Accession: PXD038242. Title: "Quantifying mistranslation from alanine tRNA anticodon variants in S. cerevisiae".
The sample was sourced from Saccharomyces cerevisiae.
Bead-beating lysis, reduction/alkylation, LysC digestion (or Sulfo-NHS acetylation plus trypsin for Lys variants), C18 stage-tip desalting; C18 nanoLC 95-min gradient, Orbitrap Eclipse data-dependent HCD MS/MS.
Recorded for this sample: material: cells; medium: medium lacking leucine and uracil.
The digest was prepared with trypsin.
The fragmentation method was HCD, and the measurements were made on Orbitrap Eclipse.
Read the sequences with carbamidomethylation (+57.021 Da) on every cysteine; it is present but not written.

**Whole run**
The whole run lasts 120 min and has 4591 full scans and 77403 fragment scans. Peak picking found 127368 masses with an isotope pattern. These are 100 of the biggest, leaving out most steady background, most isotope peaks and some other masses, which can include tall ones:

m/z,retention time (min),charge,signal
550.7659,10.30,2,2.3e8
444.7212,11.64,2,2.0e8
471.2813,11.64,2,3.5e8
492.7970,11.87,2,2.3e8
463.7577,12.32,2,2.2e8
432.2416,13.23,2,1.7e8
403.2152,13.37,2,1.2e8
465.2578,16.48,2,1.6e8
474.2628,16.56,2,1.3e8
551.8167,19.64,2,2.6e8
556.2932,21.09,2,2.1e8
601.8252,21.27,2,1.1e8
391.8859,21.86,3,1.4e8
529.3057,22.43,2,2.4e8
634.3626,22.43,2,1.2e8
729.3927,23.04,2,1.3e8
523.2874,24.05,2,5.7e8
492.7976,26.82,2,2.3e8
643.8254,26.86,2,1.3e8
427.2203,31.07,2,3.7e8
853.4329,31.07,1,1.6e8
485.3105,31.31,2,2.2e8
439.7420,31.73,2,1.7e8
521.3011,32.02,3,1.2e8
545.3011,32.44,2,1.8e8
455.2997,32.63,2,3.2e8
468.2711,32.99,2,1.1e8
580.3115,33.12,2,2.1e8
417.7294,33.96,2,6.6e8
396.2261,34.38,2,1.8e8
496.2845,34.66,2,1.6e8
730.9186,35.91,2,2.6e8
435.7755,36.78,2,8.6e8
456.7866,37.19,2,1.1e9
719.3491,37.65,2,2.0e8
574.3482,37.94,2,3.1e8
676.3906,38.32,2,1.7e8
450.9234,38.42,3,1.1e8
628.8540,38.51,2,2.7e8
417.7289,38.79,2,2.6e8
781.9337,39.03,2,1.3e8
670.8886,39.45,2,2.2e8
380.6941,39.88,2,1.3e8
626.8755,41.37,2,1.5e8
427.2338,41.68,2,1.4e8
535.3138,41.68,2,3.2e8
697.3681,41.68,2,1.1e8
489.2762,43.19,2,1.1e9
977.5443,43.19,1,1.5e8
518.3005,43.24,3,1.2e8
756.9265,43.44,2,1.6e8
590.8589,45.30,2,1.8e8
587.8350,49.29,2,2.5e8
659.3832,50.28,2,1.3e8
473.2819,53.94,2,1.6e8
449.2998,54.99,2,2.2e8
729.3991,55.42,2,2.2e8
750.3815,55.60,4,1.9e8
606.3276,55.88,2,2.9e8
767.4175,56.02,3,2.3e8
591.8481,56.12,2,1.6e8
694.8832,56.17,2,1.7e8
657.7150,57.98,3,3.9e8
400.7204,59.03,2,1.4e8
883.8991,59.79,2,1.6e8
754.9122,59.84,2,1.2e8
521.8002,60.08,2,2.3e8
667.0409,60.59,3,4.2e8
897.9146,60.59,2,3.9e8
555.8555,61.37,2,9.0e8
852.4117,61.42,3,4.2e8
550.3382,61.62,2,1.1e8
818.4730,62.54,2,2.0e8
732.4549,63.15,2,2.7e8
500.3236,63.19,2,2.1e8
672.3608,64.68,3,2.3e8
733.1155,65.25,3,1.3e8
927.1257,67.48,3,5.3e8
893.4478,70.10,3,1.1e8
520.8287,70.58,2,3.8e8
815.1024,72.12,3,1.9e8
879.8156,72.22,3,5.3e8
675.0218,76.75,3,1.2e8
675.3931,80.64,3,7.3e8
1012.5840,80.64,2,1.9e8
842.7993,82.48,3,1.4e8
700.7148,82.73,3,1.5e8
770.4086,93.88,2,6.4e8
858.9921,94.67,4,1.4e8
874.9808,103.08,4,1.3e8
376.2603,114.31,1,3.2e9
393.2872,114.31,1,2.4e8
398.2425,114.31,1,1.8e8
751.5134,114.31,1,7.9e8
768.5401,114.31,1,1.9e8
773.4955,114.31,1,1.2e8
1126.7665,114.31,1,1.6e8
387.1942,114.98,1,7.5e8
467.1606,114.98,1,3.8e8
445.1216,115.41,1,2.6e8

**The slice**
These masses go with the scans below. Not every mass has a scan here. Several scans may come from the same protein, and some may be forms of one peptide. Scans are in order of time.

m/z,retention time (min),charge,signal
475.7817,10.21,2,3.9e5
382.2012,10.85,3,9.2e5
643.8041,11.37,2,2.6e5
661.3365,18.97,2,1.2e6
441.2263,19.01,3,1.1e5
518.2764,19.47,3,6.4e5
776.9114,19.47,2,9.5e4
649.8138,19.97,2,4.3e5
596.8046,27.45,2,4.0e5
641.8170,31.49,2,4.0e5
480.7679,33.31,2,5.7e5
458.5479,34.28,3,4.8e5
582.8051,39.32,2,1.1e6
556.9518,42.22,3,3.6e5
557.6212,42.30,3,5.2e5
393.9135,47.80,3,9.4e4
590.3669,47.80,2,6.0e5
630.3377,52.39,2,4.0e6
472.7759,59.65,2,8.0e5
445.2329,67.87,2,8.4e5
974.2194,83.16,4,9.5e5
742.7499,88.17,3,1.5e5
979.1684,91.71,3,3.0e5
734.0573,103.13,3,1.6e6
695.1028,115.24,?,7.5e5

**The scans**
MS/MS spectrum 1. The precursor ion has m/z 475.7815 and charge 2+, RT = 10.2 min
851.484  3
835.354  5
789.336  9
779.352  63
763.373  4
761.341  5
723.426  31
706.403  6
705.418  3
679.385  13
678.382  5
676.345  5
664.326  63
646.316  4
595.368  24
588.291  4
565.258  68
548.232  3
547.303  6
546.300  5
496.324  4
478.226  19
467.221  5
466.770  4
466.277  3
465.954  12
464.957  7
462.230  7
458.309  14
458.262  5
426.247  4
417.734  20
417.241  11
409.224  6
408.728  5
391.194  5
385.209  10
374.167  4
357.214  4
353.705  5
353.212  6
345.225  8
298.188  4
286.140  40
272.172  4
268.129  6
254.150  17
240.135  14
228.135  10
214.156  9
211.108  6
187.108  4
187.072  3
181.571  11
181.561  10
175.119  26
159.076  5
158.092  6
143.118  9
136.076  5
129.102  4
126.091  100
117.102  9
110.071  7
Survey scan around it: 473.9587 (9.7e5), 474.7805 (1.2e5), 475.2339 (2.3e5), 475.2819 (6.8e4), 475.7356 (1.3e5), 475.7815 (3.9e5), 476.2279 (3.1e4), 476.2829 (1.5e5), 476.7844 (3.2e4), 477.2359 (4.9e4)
Assignments:
y1 +R	175.12
y2 +K[Acetyl]	345.23
y3 +L	458.31
y4 +H	595.37
y4++	298.19
y5 +Q	723.43
y6 +Q	851.48
y6++	426.25
b2 +VQ	228.14
y1-NH3	158.09
y5-NH3	706.40
y5-NH3++	353.71
y6-NH3++	417.73
b2-NH3	211.11
imm. H	110.07
imm. K(ac)-NH3	126.09
imm. K(ac)	143.12
Interpretation: VQQHLK[Acetyl]R
Reliability: firm, 99%
Runners-up: none
From: ATP-dependent RNA helicase DBP9 (DBP9, Q06218)

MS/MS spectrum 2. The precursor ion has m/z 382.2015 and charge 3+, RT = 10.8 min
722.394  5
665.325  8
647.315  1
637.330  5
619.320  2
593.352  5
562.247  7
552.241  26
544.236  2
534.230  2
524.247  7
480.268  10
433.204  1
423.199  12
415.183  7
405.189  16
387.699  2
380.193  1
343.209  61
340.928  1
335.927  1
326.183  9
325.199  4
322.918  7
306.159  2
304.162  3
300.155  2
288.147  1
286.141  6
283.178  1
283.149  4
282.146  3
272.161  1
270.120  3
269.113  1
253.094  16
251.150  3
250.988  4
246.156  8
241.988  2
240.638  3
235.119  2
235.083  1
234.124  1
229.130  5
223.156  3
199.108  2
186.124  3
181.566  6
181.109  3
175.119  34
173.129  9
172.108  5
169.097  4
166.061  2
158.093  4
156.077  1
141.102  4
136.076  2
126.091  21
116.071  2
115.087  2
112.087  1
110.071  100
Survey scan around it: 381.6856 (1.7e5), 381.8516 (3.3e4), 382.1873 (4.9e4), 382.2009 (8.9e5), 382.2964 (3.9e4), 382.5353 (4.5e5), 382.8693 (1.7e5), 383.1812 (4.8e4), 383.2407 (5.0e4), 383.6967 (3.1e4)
Assignments:
y1 +R	175.12
y2 +A	246.16
y3 +P	343.21
y3++	172.11
y4 +H	480.27
y4++	240.64
y5 +L	593.35
y6 +E	722.39
b2 +HD	253.09
b3 +K[Acetyl]	423.20
b4 +E	552.24
b5 +L	665.33
y1-NH3	158.09
y2-NH3	229.13
y3-H2O	325.20
y3-NH3	326.18
b2-H2O	235.08
b3-H2O	405.19
b4-H2O	534.23
b5-H2O	647.32
a4	524.25
a5	637.33
PA-CO internal	141.10
PA internal	169.10
LH-CO internal	223.16
HP internal	235.12
LH internal	251.15
K[Acetyl]E-CO internal	272.16
K[Acetyl]E-H2O internal	282.15
DK[Acetyl] internal	286.14
K[Acetyl]E internal	300.16
HPA internal	306.16
ELH internal	380.19
DK[Acetyl]E internal	415.18
imm. H	110.07
imm. R-NH3	112.09
imm. K(ac)-NH3	126.09
Interpretation: HDK[Acetyl]ELHPAR
Reliability: firm, 99%
Runners-up: none
From: ATP-dependent RNA helicase DBP9 (DBP9, Q06218)

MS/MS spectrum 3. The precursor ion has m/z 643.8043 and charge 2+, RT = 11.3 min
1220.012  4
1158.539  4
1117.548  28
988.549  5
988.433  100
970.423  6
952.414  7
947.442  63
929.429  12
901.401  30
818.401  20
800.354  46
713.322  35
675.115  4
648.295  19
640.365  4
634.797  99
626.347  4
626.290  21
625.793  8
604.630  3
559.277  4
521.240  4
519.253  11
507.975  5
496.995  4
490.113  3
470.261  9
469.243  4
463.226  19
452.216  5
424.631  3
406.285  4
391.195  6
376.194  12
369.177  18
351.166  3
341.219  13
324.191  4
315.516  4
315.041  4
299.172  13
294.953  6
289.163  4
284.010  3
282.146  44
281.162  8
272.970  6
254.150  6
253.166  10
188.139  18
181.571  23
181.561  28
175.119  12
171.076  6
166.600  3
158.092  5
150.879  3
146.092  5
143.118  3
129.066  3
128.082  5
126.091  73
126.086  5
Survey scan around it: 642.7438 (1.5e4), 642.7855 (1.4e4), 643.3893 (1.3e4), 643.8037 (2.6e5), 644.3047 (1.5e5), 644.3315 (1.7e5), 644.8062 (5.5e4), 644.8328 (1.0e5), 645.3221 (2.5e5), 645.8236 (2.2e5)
Assignments:
y1 +R	175.12
y3 +GG	289.16
y4 +S	376.19
y5 +S	463.23
y6 +Y	626.29
y7 +S	713.32
y8 +S	800.35
y9 +T	901.40
y10 +S	988.43
y11 +K[Acetyl]	1158.54
b2 +QK[Acetyl]	299.17
y1-NH3	158.09
y10-H2O	970.42
b2-H2O	281.16
b2-NH3	282.15
b3-NH3	369.18
b4-H2O	469.24
precursor-H2O++	634.80
imm. K(ac)-NH3	126.09
imm. K(ac)	143.12
Interpretation: QK[Acetyl]STSSYSSGGR
Reliability: firm, 99%
Runners-up: none
From: Serine/threonine-protein kinase AKL1 (AKL1, P38080)

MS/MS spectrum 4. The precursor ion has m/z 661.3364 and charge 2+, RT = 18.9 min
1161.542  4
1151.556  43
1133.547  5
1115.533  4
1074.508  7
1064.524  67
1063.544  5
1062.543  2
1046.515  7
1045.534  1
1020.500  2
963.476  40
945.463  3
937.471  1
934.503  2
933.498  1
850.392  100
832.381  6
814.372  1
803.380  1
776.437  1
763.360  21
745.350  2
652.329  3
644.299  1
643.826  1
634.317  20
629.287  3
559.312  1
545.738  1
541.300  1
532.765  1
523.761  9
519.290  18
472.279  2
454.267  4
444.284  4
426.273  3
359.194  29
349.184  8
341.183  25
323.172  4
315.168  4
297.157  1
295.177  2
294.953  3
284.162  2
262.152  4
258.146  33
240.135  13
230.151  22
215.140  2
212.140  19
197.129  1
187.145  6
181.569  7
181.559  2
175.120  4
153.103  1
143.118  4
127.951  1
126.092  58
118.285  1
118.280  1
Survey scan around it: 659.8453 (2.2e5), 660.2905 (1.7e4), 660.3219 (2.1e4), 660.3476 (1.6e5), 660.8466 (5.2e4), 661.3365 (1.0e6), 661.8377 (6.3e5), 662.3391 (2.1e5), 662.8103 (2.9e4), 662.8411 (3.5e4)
Assignments:
y1 +R	175.12
y2 +S	262.15
y3 +S	349.18
y4 +K[Acetyl]	519.29
y5 +D	634.32
y6 +E	763.36
y7 +S	850.39
y8 +L	963.48
y9 +T	1064.52
y9++	532.77
y10 +S	1151.56
b2 +K[Acetyl]S	258.15
b3 +T	359.19
b4 +L	472.28
b5 +S	559.31
b7 +ED	803.38
y6-H2O	745.35
y7-H2O	832.38
y8-H2O	945.46
y9-H2O	1046.52
y9-H2O++	523.76
y10-H2O	1133.55
b2-H2O	240.14
b3-H2O	341.18
b4-H2O	454.27
b5-H2O	541.30
a1	143.12
a2	230.15
a4	444.28
precursor-H2O++	652.33
TL-CO internal	187.15
TL-H2O internal	197.13
TL internal	215.14
imm. K(ac)-NH3	126.09
Interpretation: K[Acetyl]STLSEDK[Acetyl]SSR
Reliability: good, 90%
Runners-up: none
From: Serine/threonine-protein kinase AKL1 (AKL1, P38080)

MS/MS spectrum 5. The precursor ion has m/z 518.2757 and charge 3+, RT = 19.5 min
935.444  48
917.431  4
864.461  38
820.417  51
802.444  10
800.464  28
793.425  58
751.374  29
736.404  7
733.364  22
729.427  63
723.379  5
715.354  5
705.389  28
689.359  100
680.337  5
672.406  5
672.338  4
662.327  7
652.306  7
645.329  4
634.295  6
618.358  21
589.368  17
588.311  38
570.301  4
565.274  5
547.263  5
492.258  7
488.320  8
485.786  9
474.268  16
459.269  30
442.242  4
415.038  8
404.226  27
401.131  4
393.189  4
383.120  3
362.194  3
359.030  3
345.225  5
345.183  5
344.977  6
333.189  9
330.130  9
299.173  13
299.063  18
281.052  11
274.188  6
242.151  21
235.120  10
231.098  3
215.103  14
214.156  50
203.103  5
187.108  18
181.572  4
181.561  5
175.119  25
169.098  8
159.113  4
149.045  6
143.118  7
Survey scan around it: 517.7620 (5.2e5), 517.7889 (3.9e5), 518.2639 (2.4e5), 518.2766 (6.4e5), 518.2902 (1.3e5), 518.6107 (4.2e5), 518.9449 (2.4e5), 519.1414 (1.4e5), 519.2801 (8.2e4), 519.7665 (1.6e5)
Assignments:
y1 +R	175.12
y2 +K[Acetyl]	345.23
y3 +N	459.27
y4 +E	588.31
y5 +T	689.36
y5++	345.18
y6 +I	802.44
b2 +VS	187.11
b5 +PHA	492.26
b7 +ST	680.34
b8 +A	751.37
b9 +I	864.46
y3-NH3	442.24
y4-H2O	570.30
y5-NH3	672.34
b2-H2O	169.10
b7-H2O	662.33
b8-H2O	733.36
a2	159.11
a8	723.38
SPHA internal	393.19
PHASTA internal	565.27
imm. K(ac)	143.12
Interpretation: VSPHASTAITENK[Acetyl]R
Reliability: firm, 99%
Runners-up: none
From: Serine/threonine-protein kinase AKL1 (AKL1, P38080)
Another precursor seems to contribute: VDDSTLASAR [z=2] - b2 215.10, b3 330.13, y3 333.19, y4 404.23, y6 618.36, y7 705.39, y8 820.42, y9 935.44

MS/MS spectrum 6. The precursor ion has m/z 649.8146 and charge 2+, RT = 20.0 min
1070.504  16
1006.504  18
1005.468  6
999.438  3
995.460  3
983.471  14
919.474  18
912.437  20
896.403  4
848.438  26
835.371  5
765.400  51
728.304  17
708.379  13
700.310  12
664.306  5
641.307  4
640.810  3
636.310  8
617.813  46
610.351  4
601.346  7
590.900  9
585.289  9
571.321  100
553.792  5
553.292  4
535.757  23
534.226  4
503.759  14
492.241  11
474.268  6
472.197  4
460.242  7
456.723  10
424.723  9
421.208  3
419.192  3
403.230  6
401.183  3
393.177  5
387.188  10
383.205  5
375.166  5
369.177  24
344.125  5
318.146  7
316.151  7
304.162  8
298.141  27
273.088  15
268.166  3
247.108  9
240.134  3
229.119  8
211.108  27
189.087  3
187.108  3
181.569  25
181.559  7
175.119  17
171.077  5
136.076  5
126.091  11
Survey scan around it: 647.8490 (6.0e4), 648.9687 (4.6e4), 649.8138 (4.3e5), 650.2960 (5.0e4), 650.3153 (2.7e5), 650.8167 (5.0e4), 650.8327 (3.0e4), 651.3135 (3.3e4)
Assignments:
y1 +R	175.12
y2 +E	304.16
y3 +V	403.23
y4 +A	474.27
y5 +P	571.32
y6 +H	708.38
y7 +G	765.40
y7++	383.21
y8 +M[Oxidation]	912.44
y8++	456.72
y9 +A	983.47
y9++	492.24
y10 +S	1070.50
y10++	535.76
y11++ +V	585.29
b2 +[Acetyl]-SV	229.12
b3 +S	316.15
b4 +A	387.19
b5 +M[Oxidation]	534.23
b7 +GH	728.30
b9 +PA	896.40
b10 +V	995.46
y8-CH4SO	848.44
y8-CH4SO++	424.72
y9-CH4SO	919.47
y9-CH4SO++	460.24
y10-CH4SO	1006.50
y10-CH4SO++	503.76
y11-CH4SO++	553.29
b2-H2O	211.11
b3-H2O	298.14
b4-H2O	369.18
b7-CH4SO	664.31
a7	700.31
precursor-CH4SO++	617.81
precursor-H2O++	640.81
VS internal	187.11
PAV internal	268.17
y11-CH4SO++ 13C	553.79
precursor-H2O++ 13C	641.31
Interpretation: [Acetyl]-SVSAM[Oxidation]GHPAVER
Reliability: good, 90%
Runners-up: none
From: Serine/threonine-protein kinase AKL1 (AKL1, P38080)

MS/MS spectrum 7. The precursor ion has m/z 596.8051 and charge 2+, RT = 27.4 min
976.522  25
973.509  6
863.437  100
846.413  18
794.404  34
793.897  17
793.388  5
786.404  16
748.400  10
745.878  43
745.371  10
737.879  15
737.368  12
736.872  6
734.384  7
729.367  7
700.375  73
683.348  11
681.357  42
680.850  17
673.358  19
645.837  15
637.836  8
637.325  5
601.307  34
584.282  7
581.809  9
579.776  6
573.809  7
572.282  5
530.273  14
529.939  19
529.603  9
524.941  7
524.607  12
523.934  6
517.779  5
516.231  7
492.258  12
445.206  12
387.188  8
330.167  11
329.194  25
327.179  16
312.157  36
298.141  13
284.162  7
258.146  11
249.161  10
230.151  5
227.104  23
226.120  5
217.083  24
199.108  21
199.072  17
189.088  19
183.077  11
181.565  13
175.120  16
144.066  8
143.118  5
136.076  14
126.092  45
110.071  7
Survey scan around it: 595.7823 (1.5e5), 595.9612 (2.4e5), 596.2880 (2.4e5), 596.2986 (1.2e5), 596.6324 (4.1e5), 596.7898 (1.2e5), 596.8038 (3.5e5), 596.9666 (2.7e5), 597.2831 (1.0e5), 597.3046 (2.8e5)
Assignments:
y4	445.21
y5 +R	601.31
y6 +V	700.38
y7 +Y	863.44
y8 +L	976.52
b2 +DT	217.08
b3 +L	330.17
b6 +YVR	748.40
b8 +PQ	973.51
y5-NH3	584.28
y6-NH3	683.35
y7-NH3	846.41
b2-H2O	199.07
b3-H2O	312.16
a2	189.09
PQ internal	226.12
imm. Y	136.08
Interpretation: DTLYVRPQSN
Reliability: firm, 99%
Runners-up: none
From: Iron transport multicopper oxidase FET3 (FET3, P38993)

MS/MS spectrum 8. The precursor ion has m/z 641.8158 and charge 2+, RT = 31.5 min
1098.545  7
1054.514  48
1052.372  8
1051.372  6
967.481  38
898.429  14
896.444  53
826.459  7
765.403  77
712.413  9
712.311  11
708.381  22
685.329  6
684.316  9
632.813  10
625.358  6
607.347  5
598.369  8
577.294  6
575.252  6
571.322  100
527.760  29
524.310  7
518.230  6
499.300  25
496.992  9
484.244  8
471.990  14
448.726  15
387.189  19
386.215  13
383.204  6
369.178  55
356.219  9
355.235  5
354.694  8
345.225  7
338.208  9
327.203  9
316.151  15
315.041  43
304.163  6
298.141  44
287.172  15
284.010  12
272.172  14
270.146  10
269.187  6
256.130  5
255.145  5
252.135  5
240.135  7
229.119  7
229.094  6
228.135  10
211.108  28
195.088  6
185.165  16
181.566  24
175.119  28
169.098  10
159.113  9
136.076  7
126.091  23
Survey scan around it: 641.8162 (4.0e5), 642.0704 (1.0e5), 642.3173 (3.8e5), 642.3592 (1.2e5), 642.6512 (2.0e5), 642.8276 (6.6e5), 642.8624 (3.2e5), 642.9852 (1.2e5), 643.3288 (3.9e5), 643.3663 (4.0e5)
Relative to scan 6, this peptide measures about 16.00 Da lighter. Recurring here: that scan's b3, b4, y1, y2, y5, y6, y7 and y7++. Shifted by that mass, divided by the ion's charge: scan 6's b5 to 518.23, b7 to 712.31, y8 to 896.44, y8++ to 448.73, y9 to 967.48.
Assignments:
y1 +R	175.12
y2 +E	304.16
y5 +PAV	571.32
y6 +H	708.38
y6++	354.69
y7 +G	765.40
y7++	383.20
y8 +M	896.44
y8++	448.73
y9 +A	967.48
y9++	484.24
y10 +S	1054.51
y10++	527.76
y11++ +V	577.29
b2 +[Acetyl]-SV	229.12
b3 +S	316.15
b4 +A	387.19
b5 +M	518.23
b6 +G	575.25
b7 +H	712.31
b2-H2O	211.11
b3-H2O	298.14
b4-H2O	369.18
a7	684.32
precursor-H2O++	632.81
PA internal	169.10
GH internal	195.09
Interpretation: [Acetyl]-SVSAMGHPAVER
Reliability: good, 90%
Runners-up: none
From: Serine/threonine-protein kinase AKL1 (AKL1, P38080)

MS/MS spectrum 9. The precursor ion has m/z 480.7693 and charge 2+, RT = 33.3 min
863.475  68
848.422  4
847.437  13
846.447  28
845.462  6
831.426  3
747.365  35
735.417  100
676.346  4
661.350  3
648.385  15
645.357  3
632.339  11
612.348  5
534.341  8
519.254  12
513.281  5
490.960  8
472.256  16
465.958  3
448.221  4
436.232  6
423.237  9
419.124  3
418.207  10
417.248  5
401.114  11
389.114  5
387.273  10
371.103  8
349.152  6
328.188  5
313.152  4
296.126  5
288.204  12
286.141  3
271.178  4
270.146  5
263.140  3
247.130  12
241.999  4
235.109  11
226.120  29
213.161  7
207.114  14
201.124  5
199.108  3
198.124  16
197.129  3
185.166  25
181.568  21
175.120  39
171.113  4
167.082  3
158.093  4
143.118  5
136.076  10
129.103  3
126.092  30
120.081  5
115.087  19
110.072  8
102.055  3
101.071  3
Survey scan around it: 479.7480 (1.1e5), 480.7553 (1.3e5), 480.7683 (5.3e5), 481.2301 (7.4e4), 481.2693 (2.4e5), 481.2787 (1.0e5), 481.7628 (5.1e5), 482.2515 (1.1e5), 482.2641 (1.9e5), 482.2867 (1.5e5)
Assignments:
y1 +R	175.12
y2 +I	288.20
y3 +V	387.27
y4 +F	534.34
y5 +N	648.39
y6 +S	735.42
y7 +Q	863.48
b2 +PQ	226.12
b3 +S	313.15
y1-NH3	158.09
y2-NH3	271.18
y7-H2O	845.46
y7-NH3	846.45
y7-H2O++	423.24
b3-NH3	296.13
a2	198.12
precursor-NH3++	472.26
VI-CO internal	185.17
VI internal	213.16
SNF internal	349.15
SNFV internal	448.22
imm. Q	101.07
imm. F	120.08
Interpretation: PQSNFVIR
Reliability: firm, 99%
Runners-up: none
From: Iron transport multicopper oxidase FET3 (FET3, P38993)

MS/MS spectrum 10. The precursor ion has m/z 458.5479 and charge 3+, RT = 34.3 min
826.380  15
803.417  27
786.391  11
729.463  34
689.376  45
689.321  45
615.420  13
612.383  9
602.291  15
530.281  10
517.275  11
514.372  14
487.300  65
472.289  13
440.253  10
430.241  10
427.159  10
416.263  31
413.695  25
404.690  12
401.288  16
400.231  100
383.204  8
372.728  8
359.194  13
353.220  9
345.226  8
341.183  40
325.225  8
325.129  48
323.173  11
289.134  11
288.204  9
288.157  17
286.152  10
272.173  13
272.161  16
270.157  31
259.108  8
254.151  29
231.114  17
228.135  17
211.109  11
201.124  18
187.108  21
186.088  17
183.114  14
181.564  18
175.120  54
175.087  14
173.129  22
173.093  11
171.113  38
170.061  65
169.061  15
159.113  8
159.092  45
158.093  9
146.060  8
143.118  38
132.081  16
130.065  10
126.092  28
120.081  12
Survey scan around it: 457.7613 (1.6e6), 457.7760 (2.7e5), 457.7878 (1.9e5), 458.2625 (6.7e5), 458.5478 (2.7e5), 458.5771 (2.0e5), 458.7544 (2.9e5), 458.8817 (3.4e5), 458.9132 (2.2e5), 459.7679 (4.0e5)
Assignments:
y1 +R	175.12
y3 +PQ	400.23
y5 +SD	602.29
y6 +S	689.32
y7 +H	826.38
y7++	413.70
y1-NH3	158.09
y2-NH3	286.15
y3-NH3	383.20
y7-H2O++	404.69
HSSD internal	427.16
imm. F	120.08
imm. W	159.09
Interpretation: WFDVHSSDPQR
Reliability: firm, 99%
Runners-up: none
From: AP-2 complex subunit sigma (APS2, Q00381)

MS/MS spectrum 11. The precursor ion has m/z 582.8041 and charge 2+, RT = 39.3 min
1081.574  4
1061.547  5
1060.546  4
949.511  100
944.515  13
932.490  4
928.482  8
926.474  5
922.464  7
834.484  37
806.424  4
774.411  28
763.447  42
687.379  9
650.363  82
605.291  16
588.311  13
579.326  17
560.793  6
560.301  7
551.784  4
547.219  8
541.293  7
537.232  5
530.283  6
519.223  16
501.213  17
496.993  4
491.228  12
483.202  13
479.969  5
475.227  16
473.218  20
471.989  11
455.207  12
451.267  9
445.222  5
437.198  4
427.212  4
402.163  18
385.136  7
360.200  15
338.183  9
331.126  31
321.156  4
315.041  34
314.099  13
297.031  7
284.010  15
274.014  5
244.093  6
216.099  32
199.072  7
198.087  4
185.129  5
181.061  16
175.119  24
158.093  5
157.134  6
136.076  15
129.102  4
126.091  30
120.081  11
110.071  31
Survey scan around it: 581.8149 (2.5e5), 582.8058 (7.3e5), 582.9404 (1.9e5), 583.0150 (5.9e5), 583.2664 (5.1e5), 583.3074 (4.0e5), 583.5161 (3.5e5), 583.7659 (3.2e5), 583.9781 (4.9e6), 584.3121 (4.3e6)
Assignments:
y1 +R	175.12
y2 +Y	338.18
y3 +I	451.27
y4 +Q	579.33
y5 +A	650.36
y6 +I	763.45
y7 +A	834.48
y8 +D	949.51
b2 +SQ	216.10
b3 +D	331.13
b4 +A	402.16
y1-NH3	158.09
y2-NH3	321.16
y8-NH3	932.49
y9-NH3	1060.55
y9-H2O++	530.28
b2-H2O	198.09
b2-NH3	199.07
b3-NH3	314.10
b4-NH3	385.14
AI-CO internal	157.13
AI internal	185.13
QD internal	244.09
imm. Y	136.08
y9-NH3 13C	1061.55
Interpretation: SQDAIAQIYR
Reliability: firm, 99%
Runners-up: none
From: AP-2 complex subunit sigma (APS2, Q00381)

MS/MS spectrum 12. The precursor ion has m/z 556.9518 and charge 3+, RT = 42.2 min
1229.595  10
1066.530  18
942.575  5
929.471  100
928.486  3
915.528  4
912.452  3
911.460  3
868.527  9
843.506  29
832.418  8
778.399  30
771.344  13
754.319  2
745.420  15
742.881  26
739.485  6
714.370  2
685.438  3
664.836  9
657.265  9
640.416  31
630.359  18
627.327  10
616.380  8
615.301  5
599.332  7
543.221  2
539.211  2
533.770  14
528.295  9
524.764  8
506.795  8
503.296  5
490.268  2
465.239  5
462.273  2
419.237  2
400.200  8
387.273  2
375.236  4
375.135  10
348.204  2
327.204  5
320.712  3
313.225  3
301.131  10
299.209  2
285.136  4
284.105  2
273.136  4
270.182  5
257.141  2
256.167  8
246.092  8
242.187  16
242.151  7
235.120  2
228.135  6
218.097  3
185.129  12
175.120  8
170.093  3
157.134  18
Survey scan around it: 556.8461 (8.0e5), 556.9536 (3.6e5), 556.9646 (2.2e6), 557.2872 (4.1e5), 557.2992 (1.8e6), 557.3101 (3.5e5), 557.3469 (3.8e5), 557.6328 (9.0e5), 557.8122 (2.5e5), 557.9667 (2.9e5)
Assignments:
y1 +R	175.12
y3 +SL	375.24
y4 +Q	503.30
y5 +L	616.38
y6 +E	745.42
y7 +K[Acetyl]	915.53
y8++ +P	506.80
b2 +HF	285.14
b4 +EE	543.22
b5 +N	657.27
b6 +P	754.32
a2	257.14
Interpretation: HFEENPK[Acetyl]ELQSLR
Reliability: good, 90%
Runners-up: none
From: ATP-dependent RNA helicase DBP9 (DBP9, Q06218)

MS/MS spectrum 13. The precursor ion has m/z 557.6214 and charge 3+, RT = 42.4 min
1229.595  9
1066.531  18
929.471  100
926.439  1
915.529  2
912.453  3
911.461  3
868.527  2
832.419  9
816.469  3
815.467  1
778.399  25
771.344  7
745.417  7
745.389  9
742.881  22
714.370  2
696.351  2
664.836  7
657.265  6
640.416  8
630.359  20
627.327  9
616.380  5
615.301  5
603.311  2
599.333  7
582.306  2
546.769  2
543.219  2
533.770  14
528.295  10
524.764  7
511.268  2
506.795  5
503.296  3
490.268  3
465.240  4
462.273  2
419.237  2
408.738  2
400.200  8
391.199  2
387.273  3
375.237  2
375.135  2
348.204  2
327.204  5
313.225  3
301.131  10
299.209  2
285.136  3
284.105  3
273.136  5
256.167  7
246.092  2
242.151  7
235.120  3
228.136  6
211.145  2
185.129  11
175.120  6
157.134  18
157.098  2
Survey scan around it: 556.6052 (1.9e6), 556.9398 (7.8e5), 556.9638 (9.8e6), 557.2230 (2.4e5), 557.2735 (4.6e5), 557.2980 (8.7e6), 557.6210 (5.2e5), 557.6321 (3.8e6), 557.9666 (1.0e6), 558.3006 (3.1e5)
Assignments:
y1 +R	175.12
y3 +SL	375.24
y4 +Q	503.30
y5 +L	616.38
y6 +E	745.42
y7 +K[Acetyl]	915.53
y8++ +P	506.80
y12+++	511.27
b2 +HF	285.14
b4 +EE	543.22
b5 +N	657.27
Interpretation: HFEENPK[Acetyl]ELQSLR picked at isotope +2
Reliability: good, 90%
Runners-up: none
From: ATP-dependent RNA helicase DBP9 (DBP9, Q06218)

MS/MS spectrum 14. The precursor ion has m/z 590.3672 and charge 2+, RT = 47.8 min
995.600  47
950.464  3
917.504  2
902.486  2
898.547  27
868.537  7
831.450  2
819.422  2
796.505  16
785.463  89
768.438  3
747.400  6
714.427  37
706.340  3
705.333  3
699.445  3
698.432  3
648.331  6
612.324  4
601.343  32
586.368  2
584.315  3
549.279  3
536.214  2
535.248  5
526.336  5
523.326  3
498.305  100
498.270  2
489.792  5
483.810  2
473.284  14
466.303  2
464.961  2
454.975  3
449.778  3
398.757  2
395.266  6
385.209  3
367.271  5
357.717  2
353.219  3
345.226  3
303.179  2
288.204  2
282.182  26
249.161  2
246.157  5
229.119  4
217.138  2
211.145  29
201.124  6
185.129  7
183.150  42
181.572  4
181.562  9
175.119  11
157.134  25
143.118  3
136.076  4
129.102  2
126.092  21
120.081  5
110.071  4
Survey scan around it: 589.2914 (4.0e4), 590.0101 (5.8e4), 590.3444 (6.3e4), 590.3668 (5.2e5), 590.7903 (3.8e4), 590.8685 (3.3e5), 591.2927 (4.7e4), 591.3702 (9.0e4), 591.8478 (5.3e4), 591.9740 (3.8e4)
Assignments:
y1 +R	175.12
y2 +K[Acetyl]	345.23
y3 +Q	473.28
y4 +Q	601.34
y5 +L	714.43
y5++	357.72
y6 +A	785.46
y7 +L	898.55
y7++	449.78
y8 +P	995.60
y8++	498.31
b2 +AI	185.13
b3 +P	282.18
b4 +L	395.27
b5 +A	466.30
y4-NH3	584.32
y6-NH3	768.44
y8-NH3++	489.79
a2	157.13
a4	367.27
IP-CO internal	183.15
IP internal	211.15
PLALQ internal	523.33
imm. K(ac)-NH3	126.09
imm. K(ac)	143.12
Interpretation: AIPLALQQK[Acetyl]R
Reliability: firm, 99%
Runners-up: none
From: ATP-dependent RNA helicase DBP9 (DBP9, Q06218)

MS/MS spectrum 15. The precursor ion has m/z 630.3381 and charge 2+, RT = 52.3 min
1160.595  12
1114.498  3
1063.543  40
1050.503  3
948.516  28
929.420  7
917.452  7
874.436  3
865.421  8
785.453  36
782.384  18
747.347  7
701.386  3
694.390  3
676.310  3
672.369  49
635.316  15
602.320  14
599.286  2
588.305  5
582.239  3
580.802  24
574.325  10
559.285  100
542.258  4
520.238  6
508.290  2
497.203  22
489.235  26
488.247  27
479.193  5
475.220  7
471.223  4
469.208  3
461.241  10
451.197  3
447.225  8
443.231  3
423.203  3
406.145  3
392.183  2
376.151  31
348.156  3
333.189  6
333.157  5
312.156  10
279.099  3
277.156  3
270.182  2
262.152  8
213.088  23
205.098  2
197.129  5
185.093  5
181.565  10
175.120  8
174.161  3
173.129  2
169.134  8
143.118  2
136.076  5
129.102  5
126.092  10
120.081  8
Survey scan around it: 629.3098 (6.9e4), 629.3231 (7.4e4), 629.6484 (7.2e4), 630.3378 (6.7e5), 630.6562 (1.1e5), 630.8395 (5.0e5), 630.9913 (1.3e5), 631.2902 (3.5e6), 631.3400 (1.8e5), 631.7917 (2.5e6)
Assignments:
y1 +R	175.12
y3 +SA	333.19
y5 +PE	559.29
y6 +L	672.37
y7 +L	785.45
y8 +Y	948.52
y9 +D	1063.54
y10 +P	1160.60
y10++	580.80
b2 +VP	197.13
b3 +D	312.16
b4 +Y	475.22
b5 +L	588.31
b6 +L	701.39
y5-NH3	542.26
a2	169.13
a4	447.23
PD-CO internal	185.09
PD internal	213.09
YL internal	277.16
DY internal	279.10
PDY internal	376.15
DYL internal	392.18
PDYL internal	489.24
PDYLL internal	602.32
imm. Y	136.08
Interpretation: VPDYLLPESAR
Reliability: firm, 99%
Runners-up: none
From: ATP-dependent RNA helicase DBP9 (DBP9, Q06218)

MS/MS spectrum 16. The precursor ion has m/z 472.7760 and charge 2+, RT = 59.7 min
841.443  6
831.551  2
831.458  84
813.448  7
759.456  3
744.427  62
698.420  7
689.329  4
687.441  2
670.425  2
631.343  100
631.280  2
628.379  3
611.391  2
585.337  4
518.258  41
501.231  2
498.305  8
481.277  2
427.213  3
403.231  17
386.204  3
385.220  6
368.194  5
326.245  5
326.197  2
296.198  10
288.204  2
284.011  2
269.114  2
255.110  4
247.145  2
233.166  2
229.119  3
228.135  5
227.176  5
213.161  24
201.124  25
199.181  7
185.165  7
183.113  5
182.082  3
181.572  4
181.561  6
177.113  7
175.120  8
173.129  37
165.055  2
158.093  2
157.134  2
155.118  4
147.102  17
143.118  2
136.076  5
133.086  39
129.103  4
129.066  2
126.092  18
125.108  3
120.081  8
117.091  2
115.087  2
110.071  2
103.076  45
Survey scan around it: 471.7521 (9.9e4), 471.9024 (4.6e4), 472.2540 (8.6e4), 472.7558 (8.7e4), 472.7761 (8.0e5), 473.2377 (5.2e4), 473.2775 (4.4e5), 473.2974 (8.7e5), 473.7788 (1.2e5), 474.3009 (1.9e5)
Assignments:
y3 +RLD	403.23
y4 +D	518.26
y5 +L	631.34
y6 +I	744.43
y7 +S	831.46
b2 +LS	201.12
b6	698.42
y2-H2O	229.12
y3-H2O	385.22
y3-NH3	386.20
y4-NH3	501.23
y7-H2O	813.45
b2-H2O	183.11
b3-H2O	296.20
a2	173.13
a6	670.43
IL-CO internal	199.18
IL internal	227.18
ILDR internal	498.31
Interpretation: LSILDRLD
Reliability: firm, 99%
Runners-up: none
From: AP-2 complex subunit sigma (APS2, Q00381)

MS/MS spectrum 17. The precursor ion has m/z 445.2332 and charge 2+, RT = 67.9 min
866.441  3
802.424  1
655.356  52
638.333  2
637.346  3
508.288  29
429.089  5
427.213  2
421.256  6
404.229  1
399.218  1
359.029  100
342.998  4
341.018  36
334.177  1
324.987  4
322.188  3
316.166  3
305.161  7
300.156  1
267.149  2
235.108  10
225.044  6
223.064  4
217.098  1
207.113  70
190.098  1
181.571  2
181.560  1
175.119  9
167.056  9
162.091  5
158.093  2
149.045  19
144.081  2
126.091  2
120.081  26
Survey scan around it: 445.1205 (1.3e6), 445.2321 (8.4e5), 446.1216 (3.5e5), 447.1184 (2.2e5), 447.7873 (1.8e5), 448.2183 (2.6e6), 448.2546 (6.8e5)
Assignments:
y1 +R	175.12
y2 +F	322.19
y3 +V	421.26
y4 +S	508.29
y5 +F	655.36
y6 +F	802.42
b2 +SF	235.11
y1-NH3	158.09
y2-NH3	305.16
y3-NH3	404.23
y5-H2O	637.35
y5-NH3	638.33
b2-H2O	217.10
a2	207.11
FSV-H2O internal	316.17
FSV internal	334.18
imm. F	120.08
Interpretation: SFFSVFR
Reliability: firm, 99%
Runners-up: none
From: Serine/threonine-protein kinase AKL1 (AKL1, P38080)

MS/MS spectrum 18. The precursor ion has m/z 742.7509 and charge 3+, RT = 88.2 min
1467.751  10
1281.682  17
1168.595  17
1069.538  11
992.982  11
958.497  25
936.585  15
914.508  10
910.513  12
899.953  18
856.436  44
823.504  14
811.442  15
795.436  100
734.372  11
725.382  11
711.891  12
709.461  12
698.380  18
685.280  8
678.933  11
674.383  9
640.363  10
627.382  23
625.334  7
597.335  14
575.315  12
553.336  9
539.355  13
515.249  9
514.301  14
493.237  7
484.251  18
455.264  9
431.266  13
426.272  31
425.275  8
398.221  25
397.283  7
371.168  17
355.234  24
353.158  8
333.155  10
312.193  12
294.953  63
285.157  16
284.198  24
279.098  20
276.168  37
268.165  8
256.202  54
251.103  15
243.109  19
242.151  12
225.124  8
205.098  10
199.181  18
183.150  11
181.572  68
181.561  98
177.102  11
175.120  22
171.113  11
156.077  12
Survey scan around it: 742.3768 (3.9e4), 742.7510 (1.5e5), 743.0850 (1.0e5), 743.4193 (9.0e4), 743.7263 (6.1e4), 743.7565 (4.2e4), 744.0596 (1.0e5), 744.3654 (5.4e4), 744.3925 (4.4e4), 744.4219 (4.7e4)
Assignments:
y1 +H	156.08
y2 +S	243.11
y3 +Q	371.17
y4 +I	484.25
y5 +L	597.34
y6 +T	698.38
y7 +P	795.44
y7++	398.22
y8 +Y	958.50
b3 +LLQ	355.23
b4 +A	426.27
b5 +I	539.36
b6 +K[Acetyl]	709.46
b7 +N	823.50
b8 +I	936.59
y3-H2O	353.16
y9-NH3	1069.54
a2	199.18
NIG internal	285.16
PTL internal	312.19
GFQ internal	333.16
PTLI internal	425.28
K[Acetyl]NIG internal	455.26
PTLIQ internal	553.34
PTLIQS internal	640.36
Interpretation: LLQAIK[Acetyl]NIGFQYPTLIQSH
Reliability: good, 95%
Runners-up: none
From: ATP-dependent RNA helicase DBP9 (DBP9, Q06218)

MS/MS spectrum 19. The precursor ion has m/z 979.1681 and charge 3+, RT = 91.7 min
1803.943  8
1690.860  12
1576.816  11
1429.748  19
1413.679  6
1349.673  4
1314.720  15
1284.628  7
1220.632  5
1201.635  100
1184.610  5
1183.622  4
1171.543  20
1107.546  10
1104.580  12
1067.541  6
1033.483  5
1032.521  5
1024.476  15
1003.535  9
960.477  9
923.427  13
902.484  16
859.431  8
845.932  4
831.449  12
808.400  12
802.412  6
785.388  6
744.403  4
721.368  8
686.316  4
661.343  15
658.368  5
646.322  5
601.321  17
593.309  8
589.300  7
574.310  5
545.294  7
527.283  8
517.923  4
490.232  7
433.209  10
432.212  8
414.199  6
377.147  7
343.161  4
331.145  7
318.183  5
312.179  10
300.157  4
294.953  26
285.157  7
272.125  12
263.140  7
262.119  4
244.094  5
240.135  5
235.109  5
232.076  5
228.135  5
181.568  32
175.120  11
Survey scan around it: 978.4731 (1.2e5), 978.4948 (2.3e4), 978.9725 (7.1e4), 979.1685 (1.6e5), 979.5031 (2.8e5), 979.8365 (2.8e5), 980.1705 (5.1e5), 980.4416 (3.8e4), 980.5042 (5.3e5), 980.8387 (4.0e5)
Assignments:
y1 +R	175.12
y2 +H	312.18
y4 +YV	574.31
y5 +S	661.34
y6 +K[Acetyl]	831.45
y7 +A	902.48
y8 +T	1003.54
y9 +T	1104.58
y10 +P	1201.64
y10++	601.32
y11 +L	1314.72
y12 +D	1429.75
y13 +F	1576.82
y14 +N	1690.86
y14++	845.93
y15 +L	1803.94
y18++ +ACV	1067.54
b3 +GVD	272.13
b5 +FK[Acetyl]	589.30
b7 +NV	802.41
b9 +AC	1033.48
y10-H2O	1183.62
y10-NH3	1184.61
b6-NH3	686.32
b7-NH3	785.39
LN internal	228.14
AC internal	232.08
NF internal	262.12
YV internal	263.14
K[Acetyl]N internal	285.16
PTT internal	300.16
FK[Acetyl] internal	318.18
VAC internal	331.15
NFD internal	377.15
DFK[Acetyl] internal	433.21
LNFD internal	490.23
Interpretation: GVDFK[Acetyl]NVACVLNFDLPTTAK[Acetyl]SYVHR
Reliability: good, 90%
Runners-up: none
From: ATP-dependent RNA helicase DBP9 (DBP9, Q06218)

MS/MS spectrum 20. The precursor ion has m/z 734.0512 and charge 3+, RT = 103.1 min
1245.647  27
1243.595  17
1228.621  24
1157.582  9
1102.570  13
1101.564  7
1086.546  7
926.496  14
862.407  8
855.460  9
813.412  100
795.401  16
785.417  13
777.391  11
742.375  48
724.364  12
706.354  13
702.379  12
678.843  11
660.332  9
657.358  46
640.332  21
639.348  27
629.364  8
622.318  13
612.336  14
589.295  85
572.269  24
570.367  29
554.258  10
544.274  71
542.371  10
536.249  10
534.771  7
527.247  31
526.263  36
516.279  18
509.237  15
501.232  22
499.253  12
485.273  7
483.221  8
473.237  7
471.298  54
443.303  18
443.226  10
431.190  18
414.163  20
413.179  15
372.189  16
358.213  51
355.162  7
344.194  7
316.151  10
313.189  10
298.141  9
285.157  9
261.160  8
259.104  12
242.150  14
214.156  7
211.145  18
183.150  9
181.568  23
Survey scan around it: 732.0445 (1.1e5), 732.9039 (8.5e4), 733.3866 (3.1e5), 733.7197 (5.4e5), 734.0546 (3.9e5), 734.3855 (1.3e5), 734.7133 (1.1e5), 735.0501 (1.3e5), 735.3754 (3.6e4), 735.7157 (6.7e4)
Assignments: -
Interpretation: unassigned

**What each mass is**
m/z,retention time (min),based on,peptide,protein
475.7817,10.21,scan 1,VQQHLK[Acetyl]R,DBP9
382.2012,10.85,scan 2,HDK[Acetyl]ELHPAR,DBP9
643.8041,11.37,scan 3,QK[Acetyl]STSSYSSGGR,AKL1
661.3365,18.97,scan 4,K[Acetyl]STLSEDK[Acetyl]SSR,AKL1
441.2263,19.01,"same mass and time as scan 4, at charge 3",K[Acetyl]STLSEDK[Acetyl]SSR,AKL1
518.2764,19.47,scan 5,VSPHASTAITENK[Acetyl]R,AKL1
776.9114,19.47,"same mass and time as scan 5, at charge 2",VSPHASTAITENK[Acetyl]R,AKL1
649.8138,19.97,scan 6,[Acetyl]-SVSAM[Oxidation]GHPAVER,AKL1
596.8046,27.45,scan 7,DTLYVRPQSN,FET3
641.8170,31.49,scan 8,[Acetyl]-SVSAMGHPAVER,AKL1
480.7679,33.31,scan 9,PQSNFVIR,FET3
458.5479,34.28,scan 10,WFDVHSSDPQR,APS2
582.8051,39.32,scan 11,SQDAIAQIYR,APS2
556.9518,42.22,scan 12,HFEENPK[Acetyl]ELQSLR,DBP9
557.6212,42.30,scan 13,HFEENPK[Acetyl]ELQSLR picked at isotope +2,DBP9
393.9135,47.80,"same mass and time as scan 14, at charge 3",AIPLALQQK[Acetyl]R,DBP9
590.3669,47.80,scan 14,AIPLALQQK[Acetyl]R,DBP9
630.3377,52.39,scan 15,VPDYLLPESAR,DBP9
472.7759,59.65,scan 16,LSILDRLD,APS2
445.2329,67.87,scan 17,SFFSVFR,AKL1
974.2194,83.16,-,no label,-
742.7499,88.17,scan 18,LLQAIK[Acetyl]NIGFQYPTLIQSH,DBP9
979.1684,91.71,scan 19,GVDFK[Acetyl]NVACVLNFDLPTTAK[Acetyl]SYVHR,DBP9
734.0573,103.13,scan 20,no label,-
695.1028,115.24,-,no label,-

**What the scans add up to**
- Scans 1, 2, 12, 13, 14, 15, 18 and 19: 7 peptides of ATP-dependent RNA helicase DBP9 (DBP9, Q06218). These scans cover residues 28-56, 386-410 and 515-554 of its 594 residues.
- Scans 3, 4, 5, 6, 8 and 17: 5 peptides of Serine/threonine-protein kinase AKL1 (AKL1, P38080). These scans cover residues 10-21, 426-436, 516-527, 996-1009 and 1099-1105 of its 1108 residues.
- Scans 7 and 9: 2 peptides of Iron transport multicopper oxidase FET3 (FET3, P38993). These scans cover residues 458-471 of its 636 residues.
- Scans 10, 11 and 16: 3 peptides of AP-2 complex subunit sigma (APS2, Q00381). These scans cover residues 20-40 and 140-147 of its 147 residues.